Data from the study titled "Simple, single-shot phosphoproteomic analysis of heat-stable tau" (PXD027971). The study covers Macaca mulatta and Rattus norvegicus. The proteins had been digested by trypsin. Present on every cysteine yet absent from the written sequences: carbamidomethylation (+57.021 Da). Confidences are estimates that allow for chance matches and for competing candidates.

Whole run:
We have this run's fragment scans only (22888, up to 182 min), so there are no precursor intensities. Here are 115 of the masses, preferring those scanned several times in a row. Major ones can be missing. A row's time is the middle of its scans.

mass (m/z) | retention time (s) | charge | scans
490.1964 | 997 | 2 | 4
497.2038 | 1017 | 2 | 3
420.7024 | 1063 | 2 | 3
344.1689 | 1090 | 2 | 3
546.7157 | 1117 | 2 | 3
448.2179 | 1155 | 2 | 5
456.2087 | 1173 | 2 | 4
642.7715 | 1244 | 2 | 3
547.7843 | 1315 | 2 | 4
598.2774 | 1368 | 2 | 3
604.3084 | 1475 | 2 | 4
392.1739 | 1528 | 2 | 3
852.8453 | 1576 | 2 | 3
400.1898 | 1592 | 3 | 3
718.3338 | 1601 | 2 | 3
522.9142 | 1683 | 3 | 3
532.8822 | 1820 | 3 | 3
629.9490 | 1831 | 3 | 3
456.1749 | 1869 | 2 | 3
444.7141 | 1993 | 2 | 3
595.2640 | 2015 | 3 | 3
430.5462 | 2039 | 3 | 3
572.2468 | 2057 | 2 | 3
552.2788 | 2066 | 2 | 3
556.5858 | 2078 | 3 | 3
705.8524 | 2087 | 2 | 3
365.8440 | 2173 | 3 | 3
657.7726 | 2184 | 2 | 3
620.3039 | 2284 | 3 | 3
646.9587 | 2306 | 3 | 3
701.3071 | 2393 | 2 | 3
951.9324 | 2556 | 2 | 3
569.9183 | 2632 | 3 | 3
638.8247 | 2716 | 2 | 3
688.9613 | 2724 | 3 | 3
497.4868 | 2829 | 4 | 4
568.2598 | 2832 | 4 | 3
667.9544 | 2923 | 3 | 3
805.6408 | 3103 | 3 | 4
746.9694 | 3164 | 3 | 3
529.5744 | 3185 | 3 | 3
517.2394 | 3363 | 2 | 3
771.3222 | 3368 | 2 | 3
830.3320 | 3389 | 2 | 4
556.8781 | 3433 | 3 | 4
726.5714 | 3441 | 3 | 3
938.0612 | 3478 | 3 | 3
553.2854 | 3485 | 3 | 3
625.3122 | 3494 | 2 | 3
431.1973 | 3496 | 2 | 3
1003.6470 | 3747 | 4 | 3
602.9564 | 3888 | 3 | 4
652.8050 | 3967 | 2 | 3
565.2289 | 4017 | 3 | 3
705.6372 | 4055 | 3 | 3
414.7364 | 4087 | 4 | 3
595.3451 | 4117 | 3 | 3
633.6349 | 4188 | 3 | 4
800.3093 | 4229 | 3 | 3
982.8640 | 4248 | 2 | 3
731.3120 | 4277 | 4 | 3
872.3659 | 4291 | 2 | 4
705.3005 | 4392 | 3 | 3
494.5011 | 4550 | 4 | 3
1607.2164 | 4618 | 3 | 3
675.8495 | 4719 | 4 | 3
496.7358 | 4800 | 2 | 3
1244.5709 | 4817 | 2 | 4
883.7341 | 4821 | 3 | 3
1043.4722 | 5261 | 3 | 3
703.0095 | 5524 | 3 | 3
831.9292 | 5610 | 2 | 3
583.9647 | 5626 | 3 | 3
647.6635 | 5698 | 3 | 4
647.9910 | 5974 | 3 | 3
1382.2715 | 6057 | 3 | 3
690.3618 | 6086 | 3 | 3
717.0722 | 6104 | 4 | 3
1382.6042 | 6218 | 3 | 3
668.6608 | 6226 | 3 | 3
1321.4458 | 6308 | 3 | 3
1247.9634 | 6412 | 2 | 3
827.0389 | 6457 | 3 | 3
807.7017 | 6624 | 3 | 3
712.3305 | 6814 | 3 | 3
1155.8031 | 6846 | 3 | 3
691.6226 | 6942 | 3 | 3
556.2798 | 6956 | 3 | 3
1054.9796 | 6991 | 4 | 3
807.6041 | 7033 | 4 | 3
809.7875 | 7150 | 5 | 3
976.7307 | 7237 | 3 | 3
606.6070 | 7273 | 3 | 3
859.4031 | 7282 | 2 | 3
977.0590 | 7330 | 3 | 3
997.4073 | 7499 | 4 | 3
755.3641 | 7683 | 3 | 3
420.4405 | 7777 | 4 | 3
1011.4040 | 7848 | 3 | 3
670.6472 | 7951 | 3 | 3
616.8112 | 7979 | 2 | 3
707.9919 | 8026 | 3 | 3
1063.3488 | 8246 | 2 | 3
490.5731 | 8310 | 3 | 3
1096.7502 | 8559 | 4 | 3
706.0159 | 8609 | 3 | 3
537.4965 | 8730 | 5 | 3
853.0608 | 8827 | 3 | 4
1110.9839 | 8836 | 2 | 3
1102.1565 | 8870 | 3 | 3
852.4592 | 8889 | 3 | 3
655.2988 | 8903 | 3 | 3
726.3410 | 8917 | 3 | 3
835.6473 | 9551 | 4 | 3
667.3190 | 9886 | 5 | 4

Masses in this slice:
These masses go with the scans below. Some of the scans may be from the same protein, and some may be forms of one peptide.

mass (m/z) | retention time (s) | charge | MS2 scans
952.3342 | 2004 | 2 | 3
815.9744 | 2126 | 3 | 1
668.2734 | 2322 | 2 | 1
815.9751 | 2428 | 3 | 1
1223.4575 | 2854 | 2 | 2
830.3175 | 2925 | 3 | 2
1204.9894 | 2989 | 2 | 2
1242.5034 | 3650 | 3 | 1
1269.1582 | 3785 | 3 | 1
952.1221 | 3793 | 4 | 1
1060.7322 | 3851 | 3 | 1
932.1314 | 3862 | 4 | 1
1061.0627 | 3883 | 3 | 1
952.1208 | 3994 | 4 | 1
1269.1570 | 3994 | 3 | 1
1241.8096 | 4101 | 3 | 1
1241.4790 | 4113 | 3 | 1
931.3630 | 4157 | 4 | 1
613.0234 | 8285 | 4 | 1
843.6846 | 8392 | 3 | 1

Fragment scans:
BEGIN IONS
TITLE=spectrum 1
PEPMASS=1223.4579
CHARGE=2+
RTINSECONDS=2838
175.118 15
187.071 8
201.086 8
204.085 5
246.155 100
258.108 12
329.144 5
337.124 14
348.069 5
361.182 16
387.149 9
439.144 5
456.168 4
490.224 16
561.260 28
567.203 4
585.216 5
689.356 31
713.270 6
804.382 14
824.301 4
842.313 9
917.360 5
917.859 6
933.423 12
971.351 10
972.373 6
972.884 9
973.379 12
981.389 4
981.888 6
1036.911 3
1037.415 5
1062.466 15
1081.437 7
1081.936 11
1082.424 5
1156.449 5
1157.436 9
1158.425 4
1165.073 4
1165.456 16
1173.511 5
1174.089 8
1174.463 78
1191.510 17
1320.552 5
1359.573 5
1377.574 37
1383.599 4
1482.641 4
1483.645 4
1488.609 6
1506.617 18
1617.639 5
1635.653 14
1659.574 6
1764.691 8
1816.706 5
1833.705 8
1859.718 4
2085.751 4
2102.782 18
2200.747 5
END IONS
ID: GEAEQS[Phospho]EEEGEEEEDKAEDAR
Confidence: near certain
Source protein: Microtubule-associated protein 1B (Map1b, P15205, Rattus norvegicus)
Fragment annotation: 175.118 y1, 246.155 y2, 361.182 y3, 490.224 y4, 561.260 y5, 689.356 y6, 804.382 y7, 933.423 y8, 1062.466 y9, 1191.510 y10, 1320.552 y11, 1377.574 y12, 1506.617 y13, 1635.653 y14, 1764.691 y15, 187.071 b2, 258.108 b3, 387.149 b4, 2200.747 b19, 1359.573 y12-H2O, 1488.609 y13-H2O, 1617.639 y14-H2O, 1833.705 y16-H3PO4, 917.360 y16-H3PO4 2+, 981.389 y17-H3PO4 2+, 1081.437 y19-H3PO4 2+, 713.270 b7-H3PO4, 842.313 b8-H3PO4, 971.351 b9-H3PO4, 1659.574 b15-H3PO4, 2102.782 b19-H3PO4, 1174.463 precursor-H3PO4 2+, 201.086 EA internal, 329.144 AEQ internal, 917.859 y16-H3PO4 2+ M+1, 981.888 y17-H3PO4 2+ M+1, 1081.936 y19-H3PO4 2+ M+1

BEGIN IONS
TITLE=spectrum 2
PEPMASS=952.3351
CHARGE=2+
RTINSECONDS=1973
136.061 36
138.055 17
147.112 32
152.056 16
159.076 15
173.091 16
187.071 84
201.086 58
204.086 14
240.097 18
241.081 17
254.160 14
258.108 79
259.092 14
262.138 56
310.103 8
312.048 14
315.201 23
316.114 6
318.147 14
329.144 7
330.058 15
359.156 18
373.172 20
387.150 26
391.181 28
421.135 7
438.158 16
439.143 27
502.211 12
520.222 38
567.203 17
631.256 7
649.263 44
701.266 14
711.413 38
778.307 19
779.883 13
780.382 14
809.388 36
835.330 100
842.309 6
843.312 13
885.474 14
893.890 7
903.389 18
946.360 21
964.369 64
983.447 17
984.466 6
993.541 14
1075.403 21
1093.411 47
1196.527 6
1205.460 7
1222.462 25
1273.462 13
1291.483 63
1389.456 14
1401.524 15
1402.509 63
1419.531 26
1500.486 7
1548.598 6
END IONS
Relative to scan 1, this peptide measures about 542.25 Da lighter. Shared peaks include that scan's b2, b3 and b4. Moved by the same mass: scan 1's y6 to 147.112 (y1 here), y7 to 262.138 (y2 here), y8 to 391.181 (y3 here), y9 to 520.222 (y4 here), y10 to 649.263 (y5 here).
ID: GEAEQS[Phospho]EEEGEEEEDK
Confidence: near certain
Source protein: Microtubule-associated protein 1B (Map1b, P15205, Rattus norvegicus)
Fragment annotation: 147.112 y1, 262.138 y2, 391.181 y3, 520.222 y4, 649.263 y5, 778.307 y6, 835.330 y7, 964.369 y8, 1093.411 y9, 1222.462 y10, 1389.456 y11, 187.071 b2, 258.108 b3, 387.150 b4, 373.172 y3-H2O, 502.211 y4-H2O, 631.256 y5-H2O, 946.360 y8-H2O, 1075.403 y9-H2O, 1291.483 y11-H3PO4, 1419.531 y12-H3PO4, 1500.486 y12-NH3, 240.097 b3-H2O, 842.309 b8-H3PO4, 159.076 a2, 359.156 a4, 173.091 EA-CO internal, 201.086 EA internal, 241.081 EE-H2O internal, 259.092 EE internal, 316.114 EEG internal, 329.144 AEQ internal

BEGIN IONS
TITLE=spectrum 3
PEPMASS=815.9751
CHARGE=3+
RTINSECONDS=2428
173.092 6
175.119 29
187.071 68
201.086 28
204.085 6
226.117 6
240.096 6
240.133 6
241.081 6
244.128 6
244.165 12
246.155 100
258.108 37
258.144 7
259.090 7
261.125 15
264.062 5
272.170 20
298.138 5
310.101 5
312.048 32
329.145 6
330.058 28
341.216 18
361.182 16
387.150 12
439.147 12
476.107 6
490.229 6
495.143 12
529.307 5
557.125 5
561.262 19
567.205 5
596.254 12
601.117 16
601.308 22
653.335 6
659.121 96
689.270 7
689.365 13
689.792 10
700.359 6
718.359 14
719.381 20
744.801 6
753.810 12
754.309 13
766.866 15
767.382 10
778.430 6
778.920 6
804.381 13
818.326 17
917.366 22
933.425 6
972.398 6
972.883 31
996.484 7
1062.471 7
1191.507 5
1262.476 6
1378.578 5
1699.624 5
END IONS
The same neutral mass as scan 1, at another charge, but 7 min earlier. Shared peaks include scan 1's y2, y3, y4, y5, y7, y8, y9 and y10.
ID: GEAEQS[Phospho]EEEGEEEEDKAEDAR
Confidence: near certain
Source protein: Microtubule-associated protein 1B (Map1b, P15205, Rattus norvegicus)
Fragment annotation: 175.119 y1, 246.155 y2, 361.182 y3, 490.229 y4, 561.262 y5, 804.381 y7, 933.425 y8, 1062.471 y9, 1191.507 y10, 596.254 y10 2+, 753.810 y13 2+, 818.326 y14 2+, 187.071 b2, 258.108 b3, 387.150 b4, 744.801 y13-H2O 2+, 917.366 y16-H3PO4 2+, 240.096 b3-H2O, 173.092 EA-CO internal, 201.086 EA internal, 241.081 EE-H2O internal, 244.128 DK internal, 259.090 EE internal, 329.145 AEQ internal, 754.309 y13 2+ M+1

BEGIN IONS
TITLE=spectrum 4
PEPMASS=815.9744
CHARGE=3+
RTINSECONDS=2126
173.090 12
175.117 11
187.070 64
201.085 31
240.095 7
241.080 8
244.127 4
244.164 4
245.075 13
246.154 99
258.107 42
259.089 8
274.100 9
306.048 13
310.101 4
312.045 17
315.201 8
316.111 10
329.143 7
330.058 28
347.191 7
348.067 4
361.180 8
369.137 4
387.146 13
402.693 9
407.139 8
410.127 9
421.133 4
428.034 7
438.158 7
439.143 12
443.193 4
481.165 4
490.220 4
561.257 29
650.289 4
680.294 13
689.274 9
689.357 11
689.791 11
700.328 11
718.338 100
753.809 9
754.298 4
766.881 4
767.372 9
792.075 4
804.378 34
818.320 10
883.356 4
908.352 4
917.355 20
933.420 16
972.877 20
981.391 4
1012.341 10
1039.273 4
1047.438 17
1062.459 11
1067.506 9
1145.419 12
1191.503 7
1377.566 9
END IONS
The same neutral mass as scan 1, at another charge, but 12 min earlier. Shared peaks include that scan's y4, y5, y6, y7, y8, y9, y10 and y12.
ID: GEAEQS[Phospho]EEEGEEEEDKAEDAR
Confidence: near certain
Source protein: Microtubule-associated protein 1B (Map1b, P15205, Rattus norvegicus)
Fragment annotation: 175.117 y1, 246.154 y2, 361.180 y3, 490.220 y4, 561.257 y5, 689.357 y6, 804.378 y7, 402.693 y7 2+, 933.420 y8, 1062.459 y9, 1191.503 y10, 1377.566 y12, 753.809 y13 2+, 818.320 y14 2+, 187.070 b2, 258.107 b3, 387.146 b4, 917.355 y16-H3PO4 2+, 981.391 y17-H3PO4 2+, 240.095 b3-H2O, 369.137 b4-H2O, 173.090 EA-CO internal, 201.085 EA internal, 241.080 EE-H2O internal, 244.127 DK internal, 245.075 ED internal, 259.089 EE internal, 316.111 EEG internal, 329.143 AEQ internal

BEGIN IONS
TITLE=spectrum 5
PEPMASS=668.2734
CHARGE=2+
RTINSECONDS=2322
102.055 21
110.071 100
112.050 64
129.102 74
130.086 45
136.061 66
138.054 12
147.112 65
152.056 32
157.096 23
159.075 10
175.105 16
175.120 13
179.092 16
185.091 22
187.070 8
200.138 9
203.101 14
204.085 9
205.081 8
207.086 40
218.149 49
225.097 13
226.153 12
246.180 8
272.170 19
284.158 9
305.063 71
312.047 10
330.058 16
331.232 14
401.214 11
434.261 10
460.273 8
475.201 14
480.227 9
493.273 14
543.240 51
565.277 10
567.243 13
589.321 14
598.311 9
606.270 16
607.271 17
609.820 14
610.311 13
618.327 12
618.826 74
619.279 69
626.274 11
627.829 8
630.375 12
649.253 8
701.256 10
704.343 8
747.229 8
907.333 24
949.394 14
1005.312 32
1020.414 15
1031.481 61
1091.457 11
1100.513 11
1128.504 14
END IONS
ID: HS[Phospho]PTEDEEIAK
Confidence: very likely
Source protein: Microtubule-associated protein 1B (Map1b, P15205, Rattus norvegicus)
Fragment annotation: 147.112 y1, 218.149 y2, 331.232 y3, 460.273 y4, 589.321 y5, 704.343 y6, 1031.481 y9, 305.063 b2, 747.229 b6, 1005.312 b8, 129.102 y1-H2O, 130.086 y1-NH3, 200.138 y2-H2O, 1100.513 y10-H3PO4, 207.086 b2-H3PO4, 649.253 b6-H3PO4, 907.333 b8-H3PO4, 1020.414 b9-H3PO4, 1091.457 b10-H3PO4, 619.279 precursor-H3PO4 2+, 701.256 PTEDEE internal, 102.055 immonium E, 110.071 immonium H

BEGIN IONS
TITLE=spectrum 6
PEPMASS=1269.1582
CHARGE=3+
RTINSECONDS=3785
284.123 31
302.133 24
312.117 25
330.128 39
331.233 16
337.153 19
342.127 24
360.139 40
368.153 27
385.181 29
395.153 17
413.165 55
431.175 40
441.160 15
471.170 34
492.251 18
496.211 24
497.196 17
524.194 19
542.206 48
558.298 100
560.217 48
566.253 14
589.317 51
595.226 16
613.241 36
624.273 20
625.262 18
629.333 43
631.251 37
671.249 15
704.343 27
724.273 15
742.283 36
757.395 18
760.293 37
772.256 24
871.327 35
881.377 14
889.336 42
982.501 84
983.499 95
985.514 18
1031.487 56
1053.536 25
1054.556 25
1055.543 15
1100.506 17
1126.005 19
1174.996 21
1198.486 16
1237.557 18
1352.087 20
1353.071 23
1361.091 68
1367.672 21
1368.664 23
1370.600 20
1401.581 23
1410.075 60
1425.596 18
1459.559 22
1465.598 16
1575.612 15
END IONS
ID: AETEEAEEPEEDGEDNVS[Phospho]GSASKHS[Phospho]PTEDEEIAK
Confidence: long shot
Also possible: AETEEAEEPEEDGEDNVSGSAS[Phospho]KHS[Phospho]PTEDEEIAK, long shot; AETEEAEEPEEDGEDNVSGS[Phospho]ASKHS[Phospho]PTEDEEIAK, long shot
Source protein: Microtubule-associated protein 1B (Map1b, P15205, Rattus norvegicus)
Fragment annotation, taking the likeliest candidate: 331.233 y3, 589.317 y5, 704.343 y6, 1031.487 y9, 1198.486 y10, 302.133 b3, 431.175 b4, 560.217 b5, 631.251 b6, 760.293 b7, 889.336 b8, 1100.506 y10-H3PO4, 1237.557 y11-H3PO4, 1174.996 y22-H3PO4 2+, 1410.075 y26-H3PO4 2+, 284.123 b3-H2O, 413.165 b4-H2O, 542.206 b5-H2O, 613.241 b6-H2O, 742.283 b7-H2O, 871.327 b8-H2O, 312.117 EEA-H2O internal, 330.128 EEA internal, 342.127 ETE-H2O internal, 360.139 ETE internal, 471.170 PEED internal

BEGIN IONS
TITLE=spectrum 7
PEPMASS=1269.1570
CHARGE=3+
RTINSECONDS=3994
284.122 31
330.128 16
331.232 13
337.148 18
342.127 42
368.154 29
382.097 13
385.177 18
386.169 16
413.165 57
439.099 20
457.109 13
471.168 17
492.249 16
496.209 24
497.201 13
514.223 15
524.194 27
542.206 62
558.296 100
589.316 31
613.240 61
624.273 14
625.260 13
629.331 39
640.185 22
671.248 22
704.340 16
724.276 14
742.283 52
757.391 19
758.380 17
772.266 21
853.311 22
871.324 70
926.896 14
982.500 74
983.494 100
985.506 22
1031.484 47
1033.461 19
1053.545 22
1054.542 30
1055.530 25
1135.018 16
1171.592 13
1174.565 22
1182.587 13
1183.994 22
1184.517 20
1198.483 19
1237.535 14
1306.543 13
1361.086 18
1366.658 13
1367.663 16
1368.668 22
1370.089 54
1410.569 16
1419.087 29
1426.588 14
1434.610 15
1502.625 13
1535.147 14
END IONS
Compared with scan 5, the neutral mass is about 2469.92 Da heavier. Recurring here: that scan's y3, y5, y6 and y9.
ID: AET[Phospho]EEAEEPEEDGEDNVSGSASKHS[Phospho]PTEDEEIAK
Confidence: likely
Source protein: Microtubule-associated protein 1B (Map1b, P15205, Rattus norvegicus), if the peptide is right
Fragment annotation: 331.232 y3, 589.316 y5, 704.340 y6, 1031.484 y9, 1198.483 y10, 926.896 y17 2+, 1033.461 y19 2+, 1183.994 y22 2+, 1419.087 y26 2+, 382.097 b3, 640.185 b5, 1135.018 y22-H3PO4 2+, 1370.089 y26-H3PO4 2+, 1410.569 y26-NH3 2+, 1434.610 y27-H3PO4 2+, 284.122 b3-H3PO4, 413.165 b4-H3PO4, 542.206 b5-H3PO4, 613.240 b6-H3PO4, 742.283 b7-H3PO4, 871.324 b8-H3PO4, 330.128 EEA internal, 471.168 PEED internal

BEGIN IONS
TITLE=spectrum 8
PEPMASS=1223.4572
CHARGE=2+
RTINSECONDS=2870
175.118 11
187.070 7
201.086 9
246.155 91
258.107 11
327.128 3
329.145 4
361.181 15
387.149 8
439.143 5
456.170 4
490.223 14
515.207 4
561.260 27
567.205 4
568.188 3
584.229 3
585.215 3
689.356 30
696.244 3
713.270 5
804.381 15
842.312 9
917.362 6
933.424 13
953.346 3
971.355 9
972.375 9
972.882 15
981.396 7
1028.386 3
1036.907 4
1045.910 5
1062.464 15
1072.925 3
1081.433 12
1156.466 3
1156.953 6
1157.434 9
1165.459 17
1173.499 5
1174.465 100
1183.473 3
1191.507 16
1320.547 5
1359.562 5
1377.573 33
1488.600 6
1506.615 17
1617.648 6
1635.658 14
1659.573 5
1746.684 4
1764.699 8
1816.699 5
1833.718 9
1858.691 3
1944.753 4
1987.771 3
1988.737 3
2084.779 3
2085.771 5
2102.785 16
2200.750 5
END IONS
The same precursor as scan 1. The peaks in common include that scan's y8, y9, y10, y11, y12, y13, y14 and y15.
ID: GEAEQS[Phospho]EEEGEEEEDKAEDAR
Confidence: near certain
Source protein: Microtubule-associated protein 1B (Map1b, P15205, Rattus norvegicus)
Fragment annotation: 175.118 y1, 246.155 y2, 361.181 y3, 490.223 y4, 561.260 y5, 689.356 y6, 804.381 y7, 933.424 y8, 1062.464 y9, 1191.507 y10, 1320.547 y11, 1377.573 y12, 1506.615 y13, 1635.658 y14, 1764.699 y15, 187.070 b2, 258.107 b3, 387.149 b4, 515.207 b5, 2200.750 b19, 1173.499 y10-H2O, 1359.562 y12-H2O, 1488.600 y13-H2O, 1617.648 y14-H2O, 1746.684 y15-H2O, 1833.718 y16-H3PO4, 917.362 y16-H3PO4 2+, 981.396 y17-H3PO4 2+, 1045.910 y18-H3PO4 2+, 1081.433 y19-H3PO4 2+, 584.229 b6-H3PO4, 713.270 b7-H3PO4, 842.312 b8-H3PO4, 971.355 b9-H3PO4, 1659.573 b15-H3PO4, 1858.691 b17-H3PO4, 2102.785 b19-H3PO4, 1174.465 precursor-H3PO4 2+, 201.086 EA internal, 329.145 AEQ internal

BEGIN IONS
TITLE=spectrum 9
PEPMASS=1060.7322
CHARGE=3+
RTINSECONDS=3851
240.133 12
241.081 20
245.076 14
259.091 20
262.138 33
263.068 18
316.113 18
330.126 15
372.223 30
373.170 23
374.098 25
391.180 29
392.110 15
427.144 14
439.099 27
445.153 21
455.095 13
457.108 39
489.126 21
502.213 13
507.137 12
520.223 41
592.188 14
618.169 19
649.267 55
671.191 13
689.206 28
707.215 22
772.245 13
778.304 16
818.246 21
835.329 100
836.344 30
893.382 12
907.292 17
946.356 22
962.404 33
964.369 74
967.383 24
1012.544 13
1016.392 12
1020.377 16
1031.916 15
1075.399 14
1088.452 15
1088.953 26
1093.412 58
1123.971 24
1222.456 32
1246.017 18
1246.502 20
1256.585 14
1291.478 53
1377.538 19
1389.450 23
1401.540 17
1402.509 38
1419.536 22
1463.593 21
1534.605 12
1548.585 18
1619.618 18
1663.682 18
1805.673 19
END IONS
Against scan 2, the neutral mass is about 1276.52 Da heavier. Recurring here: that scan's y4, y5, y6, y7, y8, y9, y10 and y11. Shifted by that mass: scan 2's b2 to 1463.593 (b13 here), b3 to 1534.605 (b14 here).
ID: AEEDM[Oxidation]DEALEKGEAEQS[Phospho]EEEGEEEEDK
Confidence: near certain
Source protein: Microtubule-associated protein 1B (Map1b, P15205, Rattus norvegicus)
Fragment annotation: 262.138 y2, 391.180 y3, 520.223 y4, 649.267 y5, 778.304 y6, 835.329 y7, 964.369 y8, 1093.412 y9, 1222.456 y10, 1389.450 y11, 330.126 b3, 445.153 b4, 592.188 b5, 707.215 b6, 907.292 b8, 1020.377 b9, 1463.593 b13, 1534.605 b14, 373.170 y3-H2O, 502.213 y4-H2O, 946.356 y8-H2O, 1075.399 y9-H2O, 1291.478 y11-H3PO4, 1419.536 y12-H3PO4, 1548.585 y13-H3PO4, 1619.618 y14-H3PO4, 1805.673 y16-H3PO4, 967.383 y17-H3PO4 2+, 1031.916 y18-H3PO4 2+, 1088.452 y19-H3PO4 2+, 1123.971 y20-H3PO4 2+, 1246.017 y22-H3PO4 2+, 427.144 b4-H2O, 689.206 b6-H2O, 818.246 b7-H2O, 241.081 EE-H2O internal, 245.076 ED internal, 259.091 EE internal, 263.068 DM[Oxidation] internal, 316.113 DEA internal, 374.098 EDM[Oxidation]-H2O internal, 392.110 EDM[Oxidation] internal, 507.137 EDM[Oxidation]D internal, 1088.953 y19-H3PO4 2+ M+1

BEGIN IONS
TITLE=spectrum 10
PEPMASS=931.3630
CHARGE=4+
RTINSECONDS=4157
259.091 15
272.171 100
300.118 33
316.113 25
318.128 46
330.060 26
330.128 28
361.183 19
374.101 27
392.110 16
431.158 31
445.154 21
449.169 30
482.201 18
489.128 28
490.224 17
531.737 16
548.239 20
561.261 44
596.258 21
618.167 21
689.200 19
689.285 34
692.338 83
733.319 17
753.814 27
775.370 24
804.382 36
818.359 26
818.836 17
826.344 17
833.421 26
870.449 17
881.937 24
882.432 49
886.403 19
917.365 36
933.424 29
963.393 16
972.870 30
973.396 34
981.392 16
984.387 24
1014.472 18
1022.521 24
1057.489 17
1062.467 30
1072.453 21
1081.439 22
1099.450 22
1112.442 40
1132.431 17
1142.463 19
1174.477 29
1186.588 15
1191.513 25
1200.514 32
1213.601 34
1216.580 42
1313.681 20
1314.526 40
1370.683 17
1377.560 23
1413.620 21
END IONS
Relative to scan 9, this peptide measures about 542.25 Da heavier. Shared peaks include that scan's b3 and b4. Moved by the same mass: scan 9's y2 to 804.382 (y7 here), y3 to 933.424 (y8 here), y4 to 1062.467 (y9 here), y5 to 1191.513 (y10 here), y7 to 1377.560 (y12 here).
ID: AEEDM[Oxidation]DEALEKGEAEQS[Phospho]EEEGEEEEDKAEDAR
Confidence: very likely
Source protein: Microtubule-associated protein 1B (Map1b, P15205, Rattus norvegicus)
Fragment annotation: 361.183 y3, 490.224 y4, 561.261 y5, 804.382 y7, 933.424 y8, 1062.467 y9, 531.737 y9 2+, 1191.513 y10, 596.258 y10 2+, 1377.560 y12, 689.285 y12 2+, 753.814 y13 2+, 330.128 b3, 445.154 b4, 1174.477 y10-NH3, 917.365 y16-H3PO4 2+, 981.392 y17-H3PO4 2+, 1081.439 y19-H3PO4 2+, 689.200 b6-H2O, 316.113 DEA internal, 374.101 EDM[Oxidation]-H2O internal, 392.110 EDM[Oxidation] internal

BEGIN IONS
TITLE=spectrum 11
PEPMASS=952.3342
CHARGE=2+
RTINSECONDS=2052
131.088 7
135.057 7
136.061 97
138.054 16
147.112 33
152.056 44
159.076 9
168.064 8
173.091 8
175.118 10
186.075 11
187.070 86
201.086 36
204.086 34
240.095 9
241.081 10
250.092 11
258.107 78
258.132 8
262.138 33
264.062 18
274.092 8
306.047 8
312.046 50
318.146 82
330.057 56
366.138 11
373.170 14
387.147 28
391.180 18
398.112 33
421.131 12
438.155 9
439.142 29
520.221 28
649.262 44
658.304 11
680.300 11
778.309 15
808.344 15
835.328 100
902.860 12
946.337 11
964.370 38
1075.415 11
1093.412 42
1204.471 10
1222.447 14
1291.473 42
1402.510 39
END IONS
The same precursor as scan 2. Recurring here: that scan's y3, y4, y5, y6, y7, y8, y9 and y10.
ID: GEAEQS[Phospho]EEEGEEEEDK
Confidence: near certain
Source protein: Microtubule-associated protein 1B (Map1b, P15205, Rattus norvegicus)
Fragment annotation: 147.112 y1, 262.138 y2, 391.180 y3, 520.221 y4, 649.262 y5, 778.309 y6, 835.328 y7, 964.370 y8, 1093.412 y9, 1222.447 y10, 187.070 b2, 258.107 b3, 387.147 b4, 373.170 y3-H2O, 1291.473 y11-H3PO4, 240.095 b3-H2O, 159.076 a2, 173.091 EA-CO internal, 201.086 EA internal

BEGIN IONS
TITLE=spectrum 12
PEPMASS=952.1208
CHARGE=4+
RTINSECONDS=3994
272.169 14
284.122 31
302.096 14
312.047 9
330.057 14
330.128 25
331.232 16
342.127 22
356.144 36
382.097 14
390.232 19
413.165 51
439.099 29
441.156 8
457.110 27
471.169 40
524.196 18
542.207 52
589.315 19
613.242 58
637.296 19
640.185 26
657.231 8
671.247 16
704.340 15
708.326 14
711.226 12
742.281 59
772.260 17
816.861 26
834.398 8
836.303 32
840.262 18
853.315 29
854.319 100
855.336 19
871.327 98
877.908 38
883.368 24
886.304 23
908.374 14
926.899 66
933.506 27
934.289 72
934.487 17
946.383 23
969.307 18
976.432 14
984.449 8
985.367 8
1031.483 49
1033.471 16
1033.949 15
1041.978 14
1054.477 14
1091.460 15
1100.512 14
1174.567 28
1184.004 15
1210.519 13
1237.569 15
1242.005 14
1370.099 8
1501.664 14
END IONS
Compared with scan 5, this peptide measures about 2469.92 Da heavier. Shared peaks include scan 5's y3, y5, y6 and y9.
ID: AET[Phospho]EEAEEPEEDGEDNVSGSASKHS[Phospho]PTEDEEIAK
Confidence: very likely
Source protein: Microtubule-associated protein 1B (Map1b, P15205, Rattus norvegicus)
Fragment annotation: 331.232 y3, 589.315 y5, 704.340 y6, 1031.483 y9, 883.368 y16 2+, 926.899 y17 2+, 976.432 y18 2+, 1184.004 y22 2+, 946.383 y26 3+, 382.097 b3, 640.185 b5, 711.226 b6, 840.262 b7, 969.307 b8, 1100.512 y10-H3PO4, 1237.569 y11-H3PO4, 834.398 y16-H3PO4 2+, 877.908 y17-H3PO4 2+, 1041.978 y20-H3PO4 2+, 1370.099 y26-H3PO4 2+, 284.122 b3-H3PO4, 413.165 b4-H3PO4, 542.207 b5-H3PO4, 613.242 b6-H3PO4, 742.281 b7-H3PO4, 871.327 b8-H3PO4, 302.096 EDG internal, 330.128 EEA internal, 356.144 EEP internal, 471.169 PEED internal, 657.231 PEEDGE internal

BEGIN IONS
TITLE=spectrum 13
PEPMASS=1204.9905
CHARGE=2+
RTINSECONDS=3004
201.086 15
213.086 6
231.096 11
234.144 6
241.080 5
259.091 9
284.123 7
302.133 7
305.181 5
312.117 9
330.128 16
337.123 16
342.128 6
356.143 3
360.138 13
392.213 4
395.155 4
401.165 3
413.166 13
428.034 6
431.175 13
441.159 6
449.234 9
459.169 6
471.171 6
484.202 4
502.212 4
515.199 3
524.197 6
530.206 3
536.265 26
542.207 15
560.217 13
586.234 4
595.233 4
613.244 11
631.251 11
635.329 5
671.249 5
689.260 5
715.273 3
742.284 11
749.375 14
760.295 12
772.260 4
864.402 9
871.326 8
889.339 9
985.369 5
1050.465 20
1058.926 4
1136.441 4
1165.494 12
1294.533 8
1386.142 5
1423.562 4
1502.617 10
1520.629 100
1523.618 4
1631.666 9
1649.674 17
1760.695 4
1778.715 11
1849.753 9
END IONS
ID: AETEEAEEPEEDGEDNVSGSASK
Confidence: near certain
Source protein: Microtubule-associated protein 1B (Map1b, P15205, Rattus norvegicus)
Fragment annotation: 234.144 y2, 305.181 y3, 392.213 y4, 449.234 y5, 536.265 y6, 635.329 y7, 749.375 y8, 864.402 y9, 1050.465 y11, 1165.494 y12, 1294.533 y13, 1520.629 y15, 1649.674 y16, 1778.715 y17, 1849.753 y18, 201.086 b2, 302.133 b3, 431.175 b4, 560.217 b5, 631.251 b6, 760.295 b7, 889.339 b8, 1502.617 y15-H2O, 1631.666 y16-H2O, 1760.695 y17-H2O, 284.123 b3-H2O, 413.166 b4-H2O, 542.207 b5-H2O, 613.244 b6-H2O, 742.284 b7-H2O, 871.326 b8-H2O, 213.086 ET-H2O internal, 231.096 ET internal, 241.080 EE-H2O internal, 259.091 EE internal, 312.117 EEA-H2O internal, 330.128 EEA internal, 342.128 ETE-H2O internal, 356.143 EEP internal, 360.138 ETE internal, 459.169 EEAE internal, 471.171 PEED internal

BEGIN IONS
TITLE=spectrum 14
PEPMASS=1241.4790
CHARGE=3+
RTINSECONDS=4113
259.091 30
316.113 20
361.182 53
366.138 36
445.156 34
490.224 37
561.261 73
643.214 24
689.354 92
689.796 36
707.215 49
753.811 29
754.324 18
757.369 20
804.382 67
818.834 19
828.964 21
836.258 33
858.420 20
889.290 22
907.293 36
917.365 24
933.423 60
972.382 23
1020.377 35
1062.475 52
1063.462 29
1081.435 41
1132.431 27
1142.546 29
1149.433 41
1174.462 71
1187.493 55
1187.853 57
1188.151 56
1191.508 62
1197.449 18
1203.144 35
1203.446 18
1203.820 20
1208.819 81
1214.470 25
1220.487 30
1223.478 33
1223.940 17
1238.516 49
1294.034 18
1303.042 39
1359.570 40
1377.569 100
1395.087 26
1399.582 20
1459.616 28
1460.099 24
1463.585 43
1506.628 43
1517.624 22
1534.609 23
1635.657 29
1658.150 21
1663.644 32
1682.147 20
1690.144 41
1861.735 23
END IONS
Same neutral mass as scan 10, in a different charge state. The peaks in common include scan 10's y4, y5, y7, y8, y9, y10, y12 and y13 2+.
ID: AEEDM[Oxidation]DEALEKGEAEQS[Phospho]EEEGEEEEDKAEDAR
Confidence: near certain
Source protein: Microtubule-associated protein 1B (Map1b, P15205, Rattus norvegicus)
Fragment annotation: 361.182 y3, 490.224 y4, 561.261 y5, 689.354 y6, 804.382 y7, 933.423 y8, 1062.475 y9, 1191.508 y10, 1377.569 y12, 1506.628 y13, 753.811 y13 2+, 1635.657 y14, 445.156 b4, 707.215 b6, 836.258 b7, 907.293 b8, 1020.377 b9, 1149.433 b10, 1463.585 b13, 1534.609 b14, 1663.644 b15, 1359.570 y12-H2O, 917.365 y16-H3PO4 2+, 1081.435 y19-H3PO4 2+, 1174.462 y21-H3PO4 2+, 1238.516 y22-H3PO4 2+, 1303.042 y23-H3PO4 2+, 1395.087 y25-H3PO4 2+, 1459.616 y26-H3PO4 2+, 643.214 b6-CH4SO, 889.290 b8-H2O, 1399.582 b13-CH4SO, 1690.144 b30-H3PO4 2+, 1208.819 precursor-H3PO4 3+, 259.091 EE internal, 316.113 DEA internal

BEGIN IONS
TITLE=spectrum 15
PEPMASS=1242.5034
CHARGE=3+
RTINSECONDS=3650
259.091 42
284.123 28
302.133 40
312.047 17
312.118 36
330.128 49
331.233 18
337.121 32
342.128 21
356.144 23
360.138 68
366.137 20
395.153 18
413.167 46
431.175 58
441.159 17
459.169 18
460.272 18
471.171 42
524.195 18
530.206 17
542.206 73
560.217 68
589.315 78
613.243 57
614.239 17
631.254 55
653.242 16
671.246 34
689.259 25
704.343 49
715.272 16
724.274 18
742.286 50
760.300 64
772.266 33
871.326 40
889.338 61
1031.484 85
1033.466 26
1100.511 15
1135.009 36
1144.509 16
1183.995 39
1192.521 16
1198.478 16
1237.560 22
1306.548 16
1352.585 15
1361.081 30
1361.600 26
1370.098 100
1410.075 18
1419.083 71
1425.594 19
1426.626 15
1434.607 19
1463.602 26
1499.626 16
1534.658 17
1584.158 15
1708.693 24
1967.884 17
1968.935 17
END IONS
Compared with scan 12, the neutral mass is about 79.97 Da lighter. The peaks in common include scan 12's y3, y5, y6, y9 and y22 2+. Shifted by that mass: that scan's b3 to 302.133, b5 to 560.217, b6 to 631.254, b7 to 760.300, b8 to 889.338.
ID: AETEEAEEPEEDGEDNVSGSASKHS[Phospho]PTEDEEIAK
Confidence: very likely
Source protein: Microtubule-associated protein 1B (Map1b, P15205, Rattus norvegicus)
Fragment annotation: 331.233 y3, 460.272 y4, 589.315 y5, 704.343 y6, 1031.484 y9, 1198.478 y10, 1183.995 y22 2+, 1419.083 y26 2+, 302.133 b3, 431.175 b4, 560.217 b5, 631.254 b6, 760.300 b7, 889.338 b8, 1100.511 y10-H3PO4, 1237.560 y11-H3PO4, 1135.009 y22-H3PO4 2+, 1192.521 y23-H3PO4 2+, 1370.098 y26-H3PO4 2+, 1410.075 y26-H2O 2+, 1434.607 y27-H3PO4 2+, 1534.658 y29-H3PO4 2+, 284.123 b3-H2O, 413.167 b4-H2O, 542.206 b5-H2O, 613.243 b6-H2O, 742.286 b7-H2O, 871.326 b8-H2O, 259.091 EE internal, 312.118 EEA-H2O internal, 330.128 EEA internal, 342.128 ETE-H2O internal, 356.144 EEP internal, 360.138 ETE internal, 459.169 EEAE internal, 471.171 PEED internal, 530.206 KHS[Phospho]P internal

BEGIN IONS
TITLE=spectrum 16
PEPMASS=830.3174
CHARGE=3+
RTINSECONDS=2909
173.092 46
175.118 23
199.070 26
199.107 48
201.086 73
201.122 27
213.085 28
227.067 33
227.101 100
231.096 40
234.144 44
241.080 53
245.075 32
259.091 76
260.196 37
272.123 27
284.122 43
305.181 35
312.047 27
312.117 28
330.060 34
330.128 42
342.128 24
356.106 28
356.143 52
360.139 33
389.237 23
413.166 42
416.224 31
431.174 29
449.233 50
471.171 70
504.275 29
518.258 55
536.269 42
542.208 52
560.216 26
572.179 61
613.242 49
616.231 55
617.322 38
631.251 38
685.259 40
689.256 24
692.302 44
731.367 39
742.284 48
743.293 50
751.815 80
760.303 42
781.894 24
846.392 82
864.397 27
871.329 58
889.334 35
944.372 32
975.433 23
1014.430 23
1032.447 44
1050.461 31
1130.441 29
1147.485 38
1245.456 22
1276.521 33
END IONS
Compared with scan 13, this peptide measures about 79.96 Da heavier. Shared peaks include that scan's b4, b5, b6, b7, b8, y2, y3 and y5. Shifted by that mass: that scan's y6 to 616.231, y9 to 944.372, y12 to 1245.456.
ID: AETEEAEEPEEDGEDNVS[Phospho]GSASK
Confidence: very likely
Also possible: AETEEAEEPEEDGEDNVSGS[Phospho]ASK, long shot
Source protein: Microtubule-associated protein 1B (Map1b, P15205, Rattus norvegicus)
Fragment annotation, taking the likeliest candidate: 234.144 y2, 305.181 y3, 449.233 y5, 616.231 y6, 944.372 y9, 1245.456 y12, 201.086 b2, 431.174 b4, 560.216 b5, 631.251 b6, 760.303 b7, 889.334 b8, 518.258 y6-H3PO4, 617.322 y7-H3PO4, 731.367 y8-H3PO4, 846.392 y9-H3PO4, 975.433 y10-H3PO4, 1032.447 y11-H3PO4, 1147.485 y12-H3PO4, 1276.521 y13-H3PO4, 751.815 y15-H3PO4 2+, 284.122 b3-H2O, 413.166 b4-H2O, 542.208 b5-H2O, 613.242 b6-H2O, 742.284 b7-H2O, 871.329 b8-H2O, 173.092 a2, 199.107 EP-CO internal, 213.085 ET-H2O internal, 227.067 ED-H2O internal, 227.101 EP internal, 231.096 ET internal, 241.080 EE-H2O internal, 245.075 ED internal, 259.091 EE internal, 312.117 EEA-H2O internal, 330.128 EEA internal, 342.128 ETE-H2O internal, 356.143 EEP internal, 360.139 ETE internal, 471.171 PEED internal

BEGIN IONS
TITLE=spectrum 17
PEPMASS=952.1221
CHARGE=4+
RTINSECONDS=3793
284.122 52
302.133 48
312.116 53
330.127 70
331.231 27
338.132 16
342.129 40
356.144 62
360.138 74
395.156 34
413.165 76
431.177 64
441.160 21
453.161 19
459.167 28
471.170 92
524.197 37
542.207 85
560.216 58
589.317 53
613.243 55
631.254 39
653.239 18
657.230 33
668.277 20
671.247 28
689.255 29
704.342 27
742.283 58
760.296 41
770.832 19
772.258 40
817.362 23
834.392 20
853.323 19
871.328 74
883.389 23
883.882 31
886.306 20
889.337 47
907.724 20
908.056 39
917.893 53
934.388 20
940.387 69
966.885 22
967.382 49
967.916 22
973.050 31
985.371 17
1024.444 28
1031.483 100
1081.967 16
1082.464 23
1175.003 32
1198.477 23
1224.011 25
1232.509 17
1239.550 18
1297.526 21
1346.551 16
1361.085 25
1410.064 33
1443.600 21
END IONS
Same precursor as scan 12, but 3 min earlier. A modification may sit on another residue here, which would move the fragments between the two sites. Shared peaks include that scan's y3, y5, y6 and y9.
ID: AETEEAEEPEEDGEDNVS[Phospho]GSASKHS[Phospho]PTEDEEIAK
Confidence: very likely
Source protein: Microtubule-associated protein 1B (Map1b, P15205, Rattus norvegicus)
Fragment annotation: 331.231 y3, 589.317 y5, 704.342 y6, 1031.483 y9, 1198.477 y10, 668.277 y11 2+, 883.389 y16 2+, 966.885 y17 2+, 973.050 y26 3+, 302.133 b3, 431.177 b4, 560.216 b5, 631.254 b6, 760.296 b7, 889.337 b8, 834.392 y16-H3PO4 2+, 917.893 y17-H3PO4 2+, 1024.444 y19-H3PO4 2+, 1081.967 y20-H3PO4 2+, 1175.003 y22-H3PO4 2+, 1232.509 y23-H3PO4 2+, 1410.064 y26-H3PO4 2+, 284.122 b3-H2O, 413.165 b4-H2O, 542.207 b5-H2O, 613.243 b6-H2O, 742.283 b7-H2O, 871.328 b8-H2O, 312.116 EEA-H2O internal, 330.127 EEA internal, 338.132 EEP-H2O internal, 342.129 ETE-H2O internal, 356.144 EEP internal, 360.138 ETE internal, 459.167 EEAE internal, 471.170 PEED internal, 657.230 PEEDGE internal, 967.382 y17 2+ M+1, 1082.464 y20-H3PO4 2+ M+1

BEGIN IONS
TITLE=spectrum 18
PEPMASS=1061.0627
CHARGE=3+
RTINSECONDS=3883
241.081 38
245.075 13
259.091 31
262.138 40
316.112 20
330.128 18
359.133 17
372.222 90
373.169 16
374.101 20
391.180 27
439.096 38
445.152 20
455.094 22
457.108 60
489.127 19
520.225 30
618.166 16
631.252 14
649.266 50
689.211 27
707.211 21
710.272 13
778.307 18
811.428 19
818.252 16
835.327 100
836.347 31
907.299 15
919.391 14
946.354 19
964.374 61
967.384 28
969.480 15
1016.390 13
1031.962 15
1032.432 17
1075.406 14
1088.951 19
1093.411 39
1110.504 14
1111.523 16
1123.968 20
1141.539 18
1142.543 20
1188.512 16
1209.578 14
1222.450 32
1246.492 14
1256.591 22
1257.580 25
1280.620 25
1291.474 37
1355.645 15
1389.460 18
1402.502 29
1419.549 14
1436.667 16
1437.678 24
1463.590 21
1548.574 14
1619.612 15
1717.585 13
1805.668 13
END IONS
ID: AEEDM[Oxidation]DEALEKGEAEQS[Phospho]EEEGEEEEDK via the M+1 peak
Confidence: near certain
Source protein: Microtubule-associated protein 1B (Map1b, P15205, Rattus norvegicus)
Fragment annotation: 262.138 y2, 391.180 y3, 520.225 y4, 649.266 y5, 778.307 y6, 835.327 y7, 964.374 y8, 1093.411 y9, 1222.450 y10, 1389.460 y11, 1717.585 y14, 1016.390 y17 2+, 330.128 b3, 445.152 b4, 707.211 b6, 907.299 b8, 1463.590 b13, 373.169 y3-H2O, 631.252 y5-H2O, 946.354 y8-H2O, 1075.406 y9-H2O, 1291.474 y11-H3PO4, 1419.549 y12-H3PO4, 710.272 y12-H3PO4 2+, 1548.574 y13-H3PO4, 1619.612 y14-H3PO4, 1805.668 y16-H3PO4, 967.384 y17-H3PO4 2+, 1123.968 y20-H3PO4 2+, 1188.512 y21-H3PO4 2+, 689.211 b6-H2O, 818.252 b7-H2O, 241.081 EE-H2O internal, 245.075 ED internal, 259.091 EE internal, 316.112 DEA internal

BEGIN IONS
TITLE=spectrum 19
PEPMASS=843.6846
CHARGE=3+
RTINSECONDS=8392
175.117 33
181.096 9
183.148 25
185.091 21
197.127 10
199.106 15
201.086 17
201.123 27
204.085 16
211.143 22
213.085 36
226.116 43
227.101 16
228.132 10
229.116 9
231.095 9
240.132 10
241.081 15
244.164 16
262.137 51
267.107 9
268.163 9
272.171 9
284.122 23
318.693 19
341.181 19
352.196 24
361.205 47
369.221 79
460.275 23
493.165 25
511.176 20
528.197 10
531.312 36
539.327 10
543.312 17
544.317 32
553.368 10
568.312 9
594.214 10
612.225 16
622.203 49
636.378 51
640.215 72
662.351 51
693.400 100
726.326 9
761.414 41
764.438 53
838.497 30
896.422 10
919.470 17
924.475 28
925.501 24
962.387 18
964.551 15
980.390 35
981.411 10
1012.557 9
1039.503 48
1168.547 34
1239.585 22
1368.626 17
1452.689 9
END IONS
ID: EEDHEPDKT[Phospho]EAEDYVMAVVDK
Confidence: near certain
Source protein: Microtubule-associated protein 1B (Map1b, P15205, Rattus norvegicus)
Fragment annotation: 262.137 y2, 361.205 y3, 460.275 y4, 531.312 y5, 662.351 y6, 761.414 y7, 924.475 y8, 1039.503 y9, 1168.547 y10, 1239.585 y11, 1368.626 y12, 511.176 b4, 640.215 b5, 980.390 b8, 726.326 y13-H3PO4 2+, 896.422 y16-H3PO4 2+, 241.081 b2-H2O, 493.165 b4-H2O, 622.203 b5-H2O, 962.387 b8-H2O, 231.095 a2, 612.225 a5, 185.091 PD-CO internal, 199.106 EP-CO internal, 201.086 EA internal, 213.085 PD internal, 227.101 EP internal, 267.107 HE internal, 341.181 PDK internal

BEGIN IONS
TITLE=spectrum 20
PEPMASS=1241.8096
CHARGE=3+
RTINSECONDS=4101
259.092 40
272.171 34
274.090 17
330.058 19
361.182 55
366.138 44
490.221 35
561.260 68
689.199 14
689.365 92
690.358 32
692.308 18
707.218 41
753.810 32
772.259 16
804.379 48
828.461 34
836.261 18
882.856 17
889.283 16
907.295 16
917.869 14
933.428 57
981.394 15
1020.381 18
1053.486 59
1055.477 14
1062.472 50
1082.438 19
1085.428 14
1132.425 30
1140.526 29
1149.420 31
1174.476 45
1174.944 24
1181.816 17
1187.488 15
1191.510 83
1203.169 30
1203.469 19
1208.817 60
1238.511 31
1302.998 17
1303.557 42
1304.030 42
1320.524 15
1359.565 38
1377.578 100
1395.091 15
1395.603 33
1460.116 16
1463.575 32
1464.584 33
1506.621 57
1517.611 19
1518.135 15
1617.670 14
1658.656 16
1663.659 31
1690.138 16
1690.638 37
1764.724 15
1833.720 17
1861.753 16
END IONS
ID: AEEDM[Oxidation]DEALEKGEAEQS[Phospho]EEEGEEEEDKAEDAR via the M+1 peak
Confidence: near certain
Source protein: Microtubule-associated protein 1B (Map1b, P15205, Rattus norvegicus)
Fragment annotation: 361.182 y3, 490.221 y4, 561.260 y5, 689.365 y6, 804.379 y7, 933.428 y8, 1062.472 y9, 1191.510 y10, 1377.578 y12, 1506.621 y13, 753.810 y13 2+, 1764.724 y15, 882.856 y15 2+, 707.218 b6, 836.261 b7, 907.295 b8, 1020.381 b9, 1149.420 b10, 1463.575 b13, 1663.659 b15, 1174.476 y10-NH3, 1359.565 y12-H2O, 1617.670 y14-H2O, 1833.720 y16-H3PO4, 981.394 y17-H3PO4 2+, 1238.511 y22-H3PO4 2+, 1395.091 y25-H3PO4 2+, 689.199 b6-H2O, 772.259 b7-CH4SO, 889.283 b8-H2O, 1085.428 b10-CH4SO, 1517.611 b14-NH3, 1690.138 b30-H3PO4 2+, 1208.817 precursor-H3PO4 3+, 259.092 EE internal, 1395.603 y25-H3PO4 2+ M+1, 1464.584 b13 M+1, 1690.638 b30-H3PO4 2+ M+1

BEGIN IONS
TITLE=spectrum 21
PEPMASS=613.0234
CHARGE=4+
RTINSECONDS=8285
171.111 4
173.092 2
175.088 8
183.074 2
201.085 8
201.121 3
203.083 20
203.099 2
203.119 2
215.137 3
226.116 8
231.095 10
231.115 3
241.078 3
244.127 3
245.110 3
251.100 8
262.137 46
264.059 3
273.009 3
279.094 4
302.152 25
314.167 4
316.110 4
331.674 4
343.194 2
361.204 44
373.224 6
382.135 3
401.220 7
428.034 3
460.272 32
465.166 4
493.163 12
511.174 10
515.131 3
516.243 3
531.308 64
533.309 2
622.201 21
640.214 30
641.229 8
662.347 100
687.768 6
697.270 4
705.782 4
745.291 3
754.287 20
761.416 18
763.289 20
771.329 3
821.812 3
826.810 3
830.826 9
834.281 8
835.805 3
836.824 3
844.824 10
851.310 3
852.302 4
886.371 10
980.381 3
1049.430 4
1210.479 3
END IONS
Against scan 19, this peptide measures about 79.97 Da lighter. The peaks in common include scan 19's b5, b8, y2, y3, y4, y5, y6 and y7.
ID: EEDHEPDKTEAEDYVMAVVDK
Confidence: near certain
Source protein: Microtubule-associated protein 1B (Map1b, P15205, Rattus norvegicus)
Fragment annotation: 262.137 y2, 361.204 y3, 460.272 y4, 531.308 y5, 662.347 y6, 331.674 y6 2+, 761.416 y7, 511.174 b4, 640.214 b5, 852.302 b7, 980.381 b8, 1210.479 b10, 705.782 b12 2+, 763.289 b13 2+, 844.824 b14 2+, 244.127 y2-H2O, 245.110 y2-NH3, 343.194 y3-H2O, 241.078 b2-H2O, 493.163 b4-H2O, 622.201 b5-H2O, 834.281 b7-H2O, 697.270 b12-NH3 2+, 754.287 b13-H2O 2+, 231.095 a2, 171.111 AV internal, 173.092 EA-CO internal, 175.088 MA-CO internal, 183.074 EA-H2O internal, 201.085 EA internal, 203.083 MA internal, 203.119 VM-CO internal, 231.115 VM internal, 251.100 DY-CO internal, 279.094 DY internal, 302.152 VMA internal, 314.167 VVD internal, 316.110 AED internal, 382.135 EDH internal, 401.220 VMAV internal

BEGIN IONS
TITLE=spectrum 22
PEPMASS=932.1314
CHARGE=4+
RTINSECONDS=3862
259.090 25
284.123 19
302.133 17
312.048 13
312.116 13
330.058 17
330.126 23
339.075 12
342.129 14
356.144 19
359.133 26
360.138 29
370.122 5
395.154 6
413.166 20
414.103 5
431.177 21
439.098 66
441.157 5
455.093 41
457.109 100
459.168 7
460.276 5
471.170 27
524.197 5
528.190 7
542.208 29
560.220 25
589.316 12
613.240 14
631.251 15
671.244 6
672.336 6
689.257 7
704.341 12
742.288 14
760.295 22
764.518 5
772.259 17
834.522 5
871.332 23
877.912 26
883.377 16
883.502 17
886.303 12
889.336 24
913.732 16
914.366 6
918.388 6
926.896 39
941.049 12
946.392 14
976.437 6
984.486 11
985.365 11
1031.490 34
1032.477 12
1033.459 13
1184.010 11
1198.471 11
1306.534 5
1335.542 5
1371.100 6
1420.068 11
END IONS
Same neutral mass as scan 15, at another charge, but 4 min later. Shared peaks include scan 15's b7, b8, y4, y5, y6, y9, y10 and y22 2+.
ID: AETEEAEEPEEDGEDNVSGSASKHS[Phospho]PTEDEEIAK
Confidence: near certain
Source protein: Microtubule-associated protein 1B (Map1b, P15205, Rattus norvegicus)
Fragment annotation: 460.276 y4, 589.316 y5, 704.341 y6, 1031.490 y9, 1198.471 y10, 1335.542 y11, 883.377 y16 2+, 926.896 y17 2+, 976.437 y18 2+, 1033.459 y19 2+, 1184.010 y22 2+, 946.392 y26 3+, 914.366 y33 4+, 302.133 b3, 431.177 b4, 560.220 b5, 631.251 b6, 760.295 b7, 889.336 b8, 877.912 y17-H3PO4 2+, 918.388 y17-NH3 2+, 984.486 y19-H3PO4 2+, 284.123 b3-H2O, 413.166 b4-H2O, 542.208 b5-H2O, 613.240 b6-H2O, 742.288 b7-H2O, 871.332 b8-H2O, 259.090 EE internal, 312.116 EEA-H2O internal, 330.126 EEA internal, 342.129 ETE-H2O internal, 356.144 EEP internal, 360.138 ETE internal, 459.168 EEAE internal, 471.170 PEED internal, 528.190 PEEDG internal

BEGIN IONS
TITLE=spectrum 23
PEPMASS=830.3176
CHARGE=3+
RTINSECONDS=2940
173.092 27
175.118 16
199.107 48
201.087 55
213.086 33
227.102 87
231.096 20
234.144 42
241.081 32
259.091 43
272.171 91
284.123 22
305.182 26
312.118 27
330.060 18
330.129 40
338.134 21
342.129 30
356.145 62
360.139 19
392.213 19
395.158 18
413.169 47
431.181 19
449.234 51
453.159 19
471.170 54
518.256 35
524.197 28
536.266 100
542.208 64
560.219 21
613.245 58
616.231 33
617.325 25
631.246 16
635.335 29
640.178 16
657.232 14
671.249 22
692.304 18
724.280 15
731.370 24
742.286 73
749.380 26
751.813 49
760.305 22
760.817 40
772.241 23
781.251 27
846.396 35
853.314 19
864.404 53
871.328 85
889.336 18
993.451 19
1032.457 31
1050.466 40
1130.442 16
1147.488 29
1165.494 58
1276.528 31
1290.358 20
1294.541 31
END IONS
The same precursor as scan 16. A modification may sit on another residue here, which would move the fragments between the two sites. Recurring here: scan 16's b2, y2, y3 and y5.
ID: AET[Phospho]EEAEEPEEDGEDNVSGSASK
Confidence: near certain
Source protein: Microtubule-associated protein 1B (Map1b, P15205, Rattus norvegicus)
Fragment annotation: 234.144 y2, 305.182 y3, 392.213 y4, 449.234 y5, 536.266 y6, 635.335 y7, 749.380 y8, 864.404 y9, 993.451 y10, 1050.466 y11, 1165.494 y12, 1294.541 y13, 760.817 y15 2+, 201.087 b2, 518.256 y6-H2O, 617.325 y7-H2O, 731.370 y8-H2O, 846.396 y9-H2O, 1032.457 y11-H2O, 1147.488 y12-H2O, 1276.528 y13-H2O, 751.813 y15-H2O 2+, 284.123 b3-H3PO4, 413.169 b4-H3PO4, 542.208 b5-H3PO4, 613.245 b6-H3PO4, 742.286 b7-H3PO4, 871.328 b8-H3PO4, 173.092 a2, 199.107 EP-CO internal, 227.102 EP internal, 231.096 EE-CO internal, 241.081 EE-H2O internal, 259.091 EE internal, 312.118 EEA-H2O internal, 330.129 EEA internal, 338.134 EEP-H2O internal, 356.145 EEP internal, 471.170 PEED internal, 657.232 PEEDGE internal

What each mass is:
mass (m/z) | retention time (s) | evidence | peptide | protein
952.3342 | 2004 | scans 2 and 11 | GEAEQS[Phospho]EEEGEEEEDK | Map1b
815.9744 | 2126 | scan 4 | GEAEQS[Phospho]EEEGEEEEDKAEDAR | Map1b
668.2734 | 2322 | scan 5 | HS[Phospho]PTEDEEIAK | Map1b
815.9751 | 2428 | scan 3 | GEAEQS[Phospho]EEEGEEEEDKAEDAR | Map1b
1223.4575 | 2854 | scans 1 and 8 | GEAEQS[Phospho]EEEGEEEEDKAEDAR | Map1b
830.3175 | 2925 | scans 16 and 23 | AET[Phospho]EEAEEPEEDGEDNVSGSASK | Map1b
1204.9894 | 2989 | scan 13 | AETEEAEEPEEDGEDNVSGSASK | Map1b
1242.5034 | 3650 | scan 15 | AETEEAEEPEEDGEDNVSGSASKHS[Phospho]PTEDEEIAK | Map1b
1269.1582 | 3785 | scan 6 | AETEEAEEPEEDGEDNVS[Phospho]GSASKHS[Phospho]PTEDEEIAK (site uncertain) | Map1b
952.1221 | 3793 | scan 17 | AETEEAEEPEEDGEDNVS[Phospho]GSASKHS[Phospho]PTEDEEIAK | Map1b
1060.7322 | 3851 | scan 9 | AEEDM[Oxidation]DEALEKGEAEQS[Phospho]EEEGEEEEDK | Map1b
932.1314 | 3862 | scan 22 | AETEEAEEPEEDGEDNVSGSASKHS[Phospho]PTEDEEIAK | Map1b
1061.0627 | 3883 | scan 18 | AEEDM[Oxidation]DEALEKGEAEQS[Phospho]EEEGEEEEDK via the M+1 peak | Map1b
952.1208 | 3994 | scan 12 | AET[Phospho]EEAEEPEEDGEDNVSGSASKHS[Phospho]PTEDEEIAK | Map1b
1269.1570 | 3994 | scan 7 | AET[Phospho]EEAEEPEEDGEDNVSGSASKHS[Phospho]PTEDEEIAK (uncertain) | Map1b, if the peptide is right
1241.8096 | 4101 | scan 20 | AEEDM[Oxidation]DEALEKGEAEQS[Phospho]EEEGEEEEDKAEDAR via the M+1 peak | Map1b
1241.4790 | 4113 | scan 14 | AEEDM[Oxidation]DEALEKGEAEQS[Phospho]EEEGEEEEDKAEDAR | Map1b
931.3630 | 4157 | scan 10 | AEEDM[Oxidation]DEALEKGEAEQS[Phospho]EEEGEEEEDKAEDAR | Map1b
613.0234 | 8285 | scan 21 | EEDHEPDKTEAEDYVMAVVDK | Map1b
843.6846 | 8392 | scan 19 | EEDHEPDKT[Phospho]EAEDYVMAVVDK | Map1b

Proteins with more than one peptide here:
- Scans 1, 2, 3, 4, 5, 6, 8, 9, 10, 11, 12, 13, 14, 15, 16, 17, 18, 19, 20, 21, 22 and 23: 8 peptides of Microtubule-associated protein 1B (Map1b, P15205, Rattus norvegicus). These scans cover residues 939-972 and 993-1045 of its 2461 residues. Scan 7 may belong here too.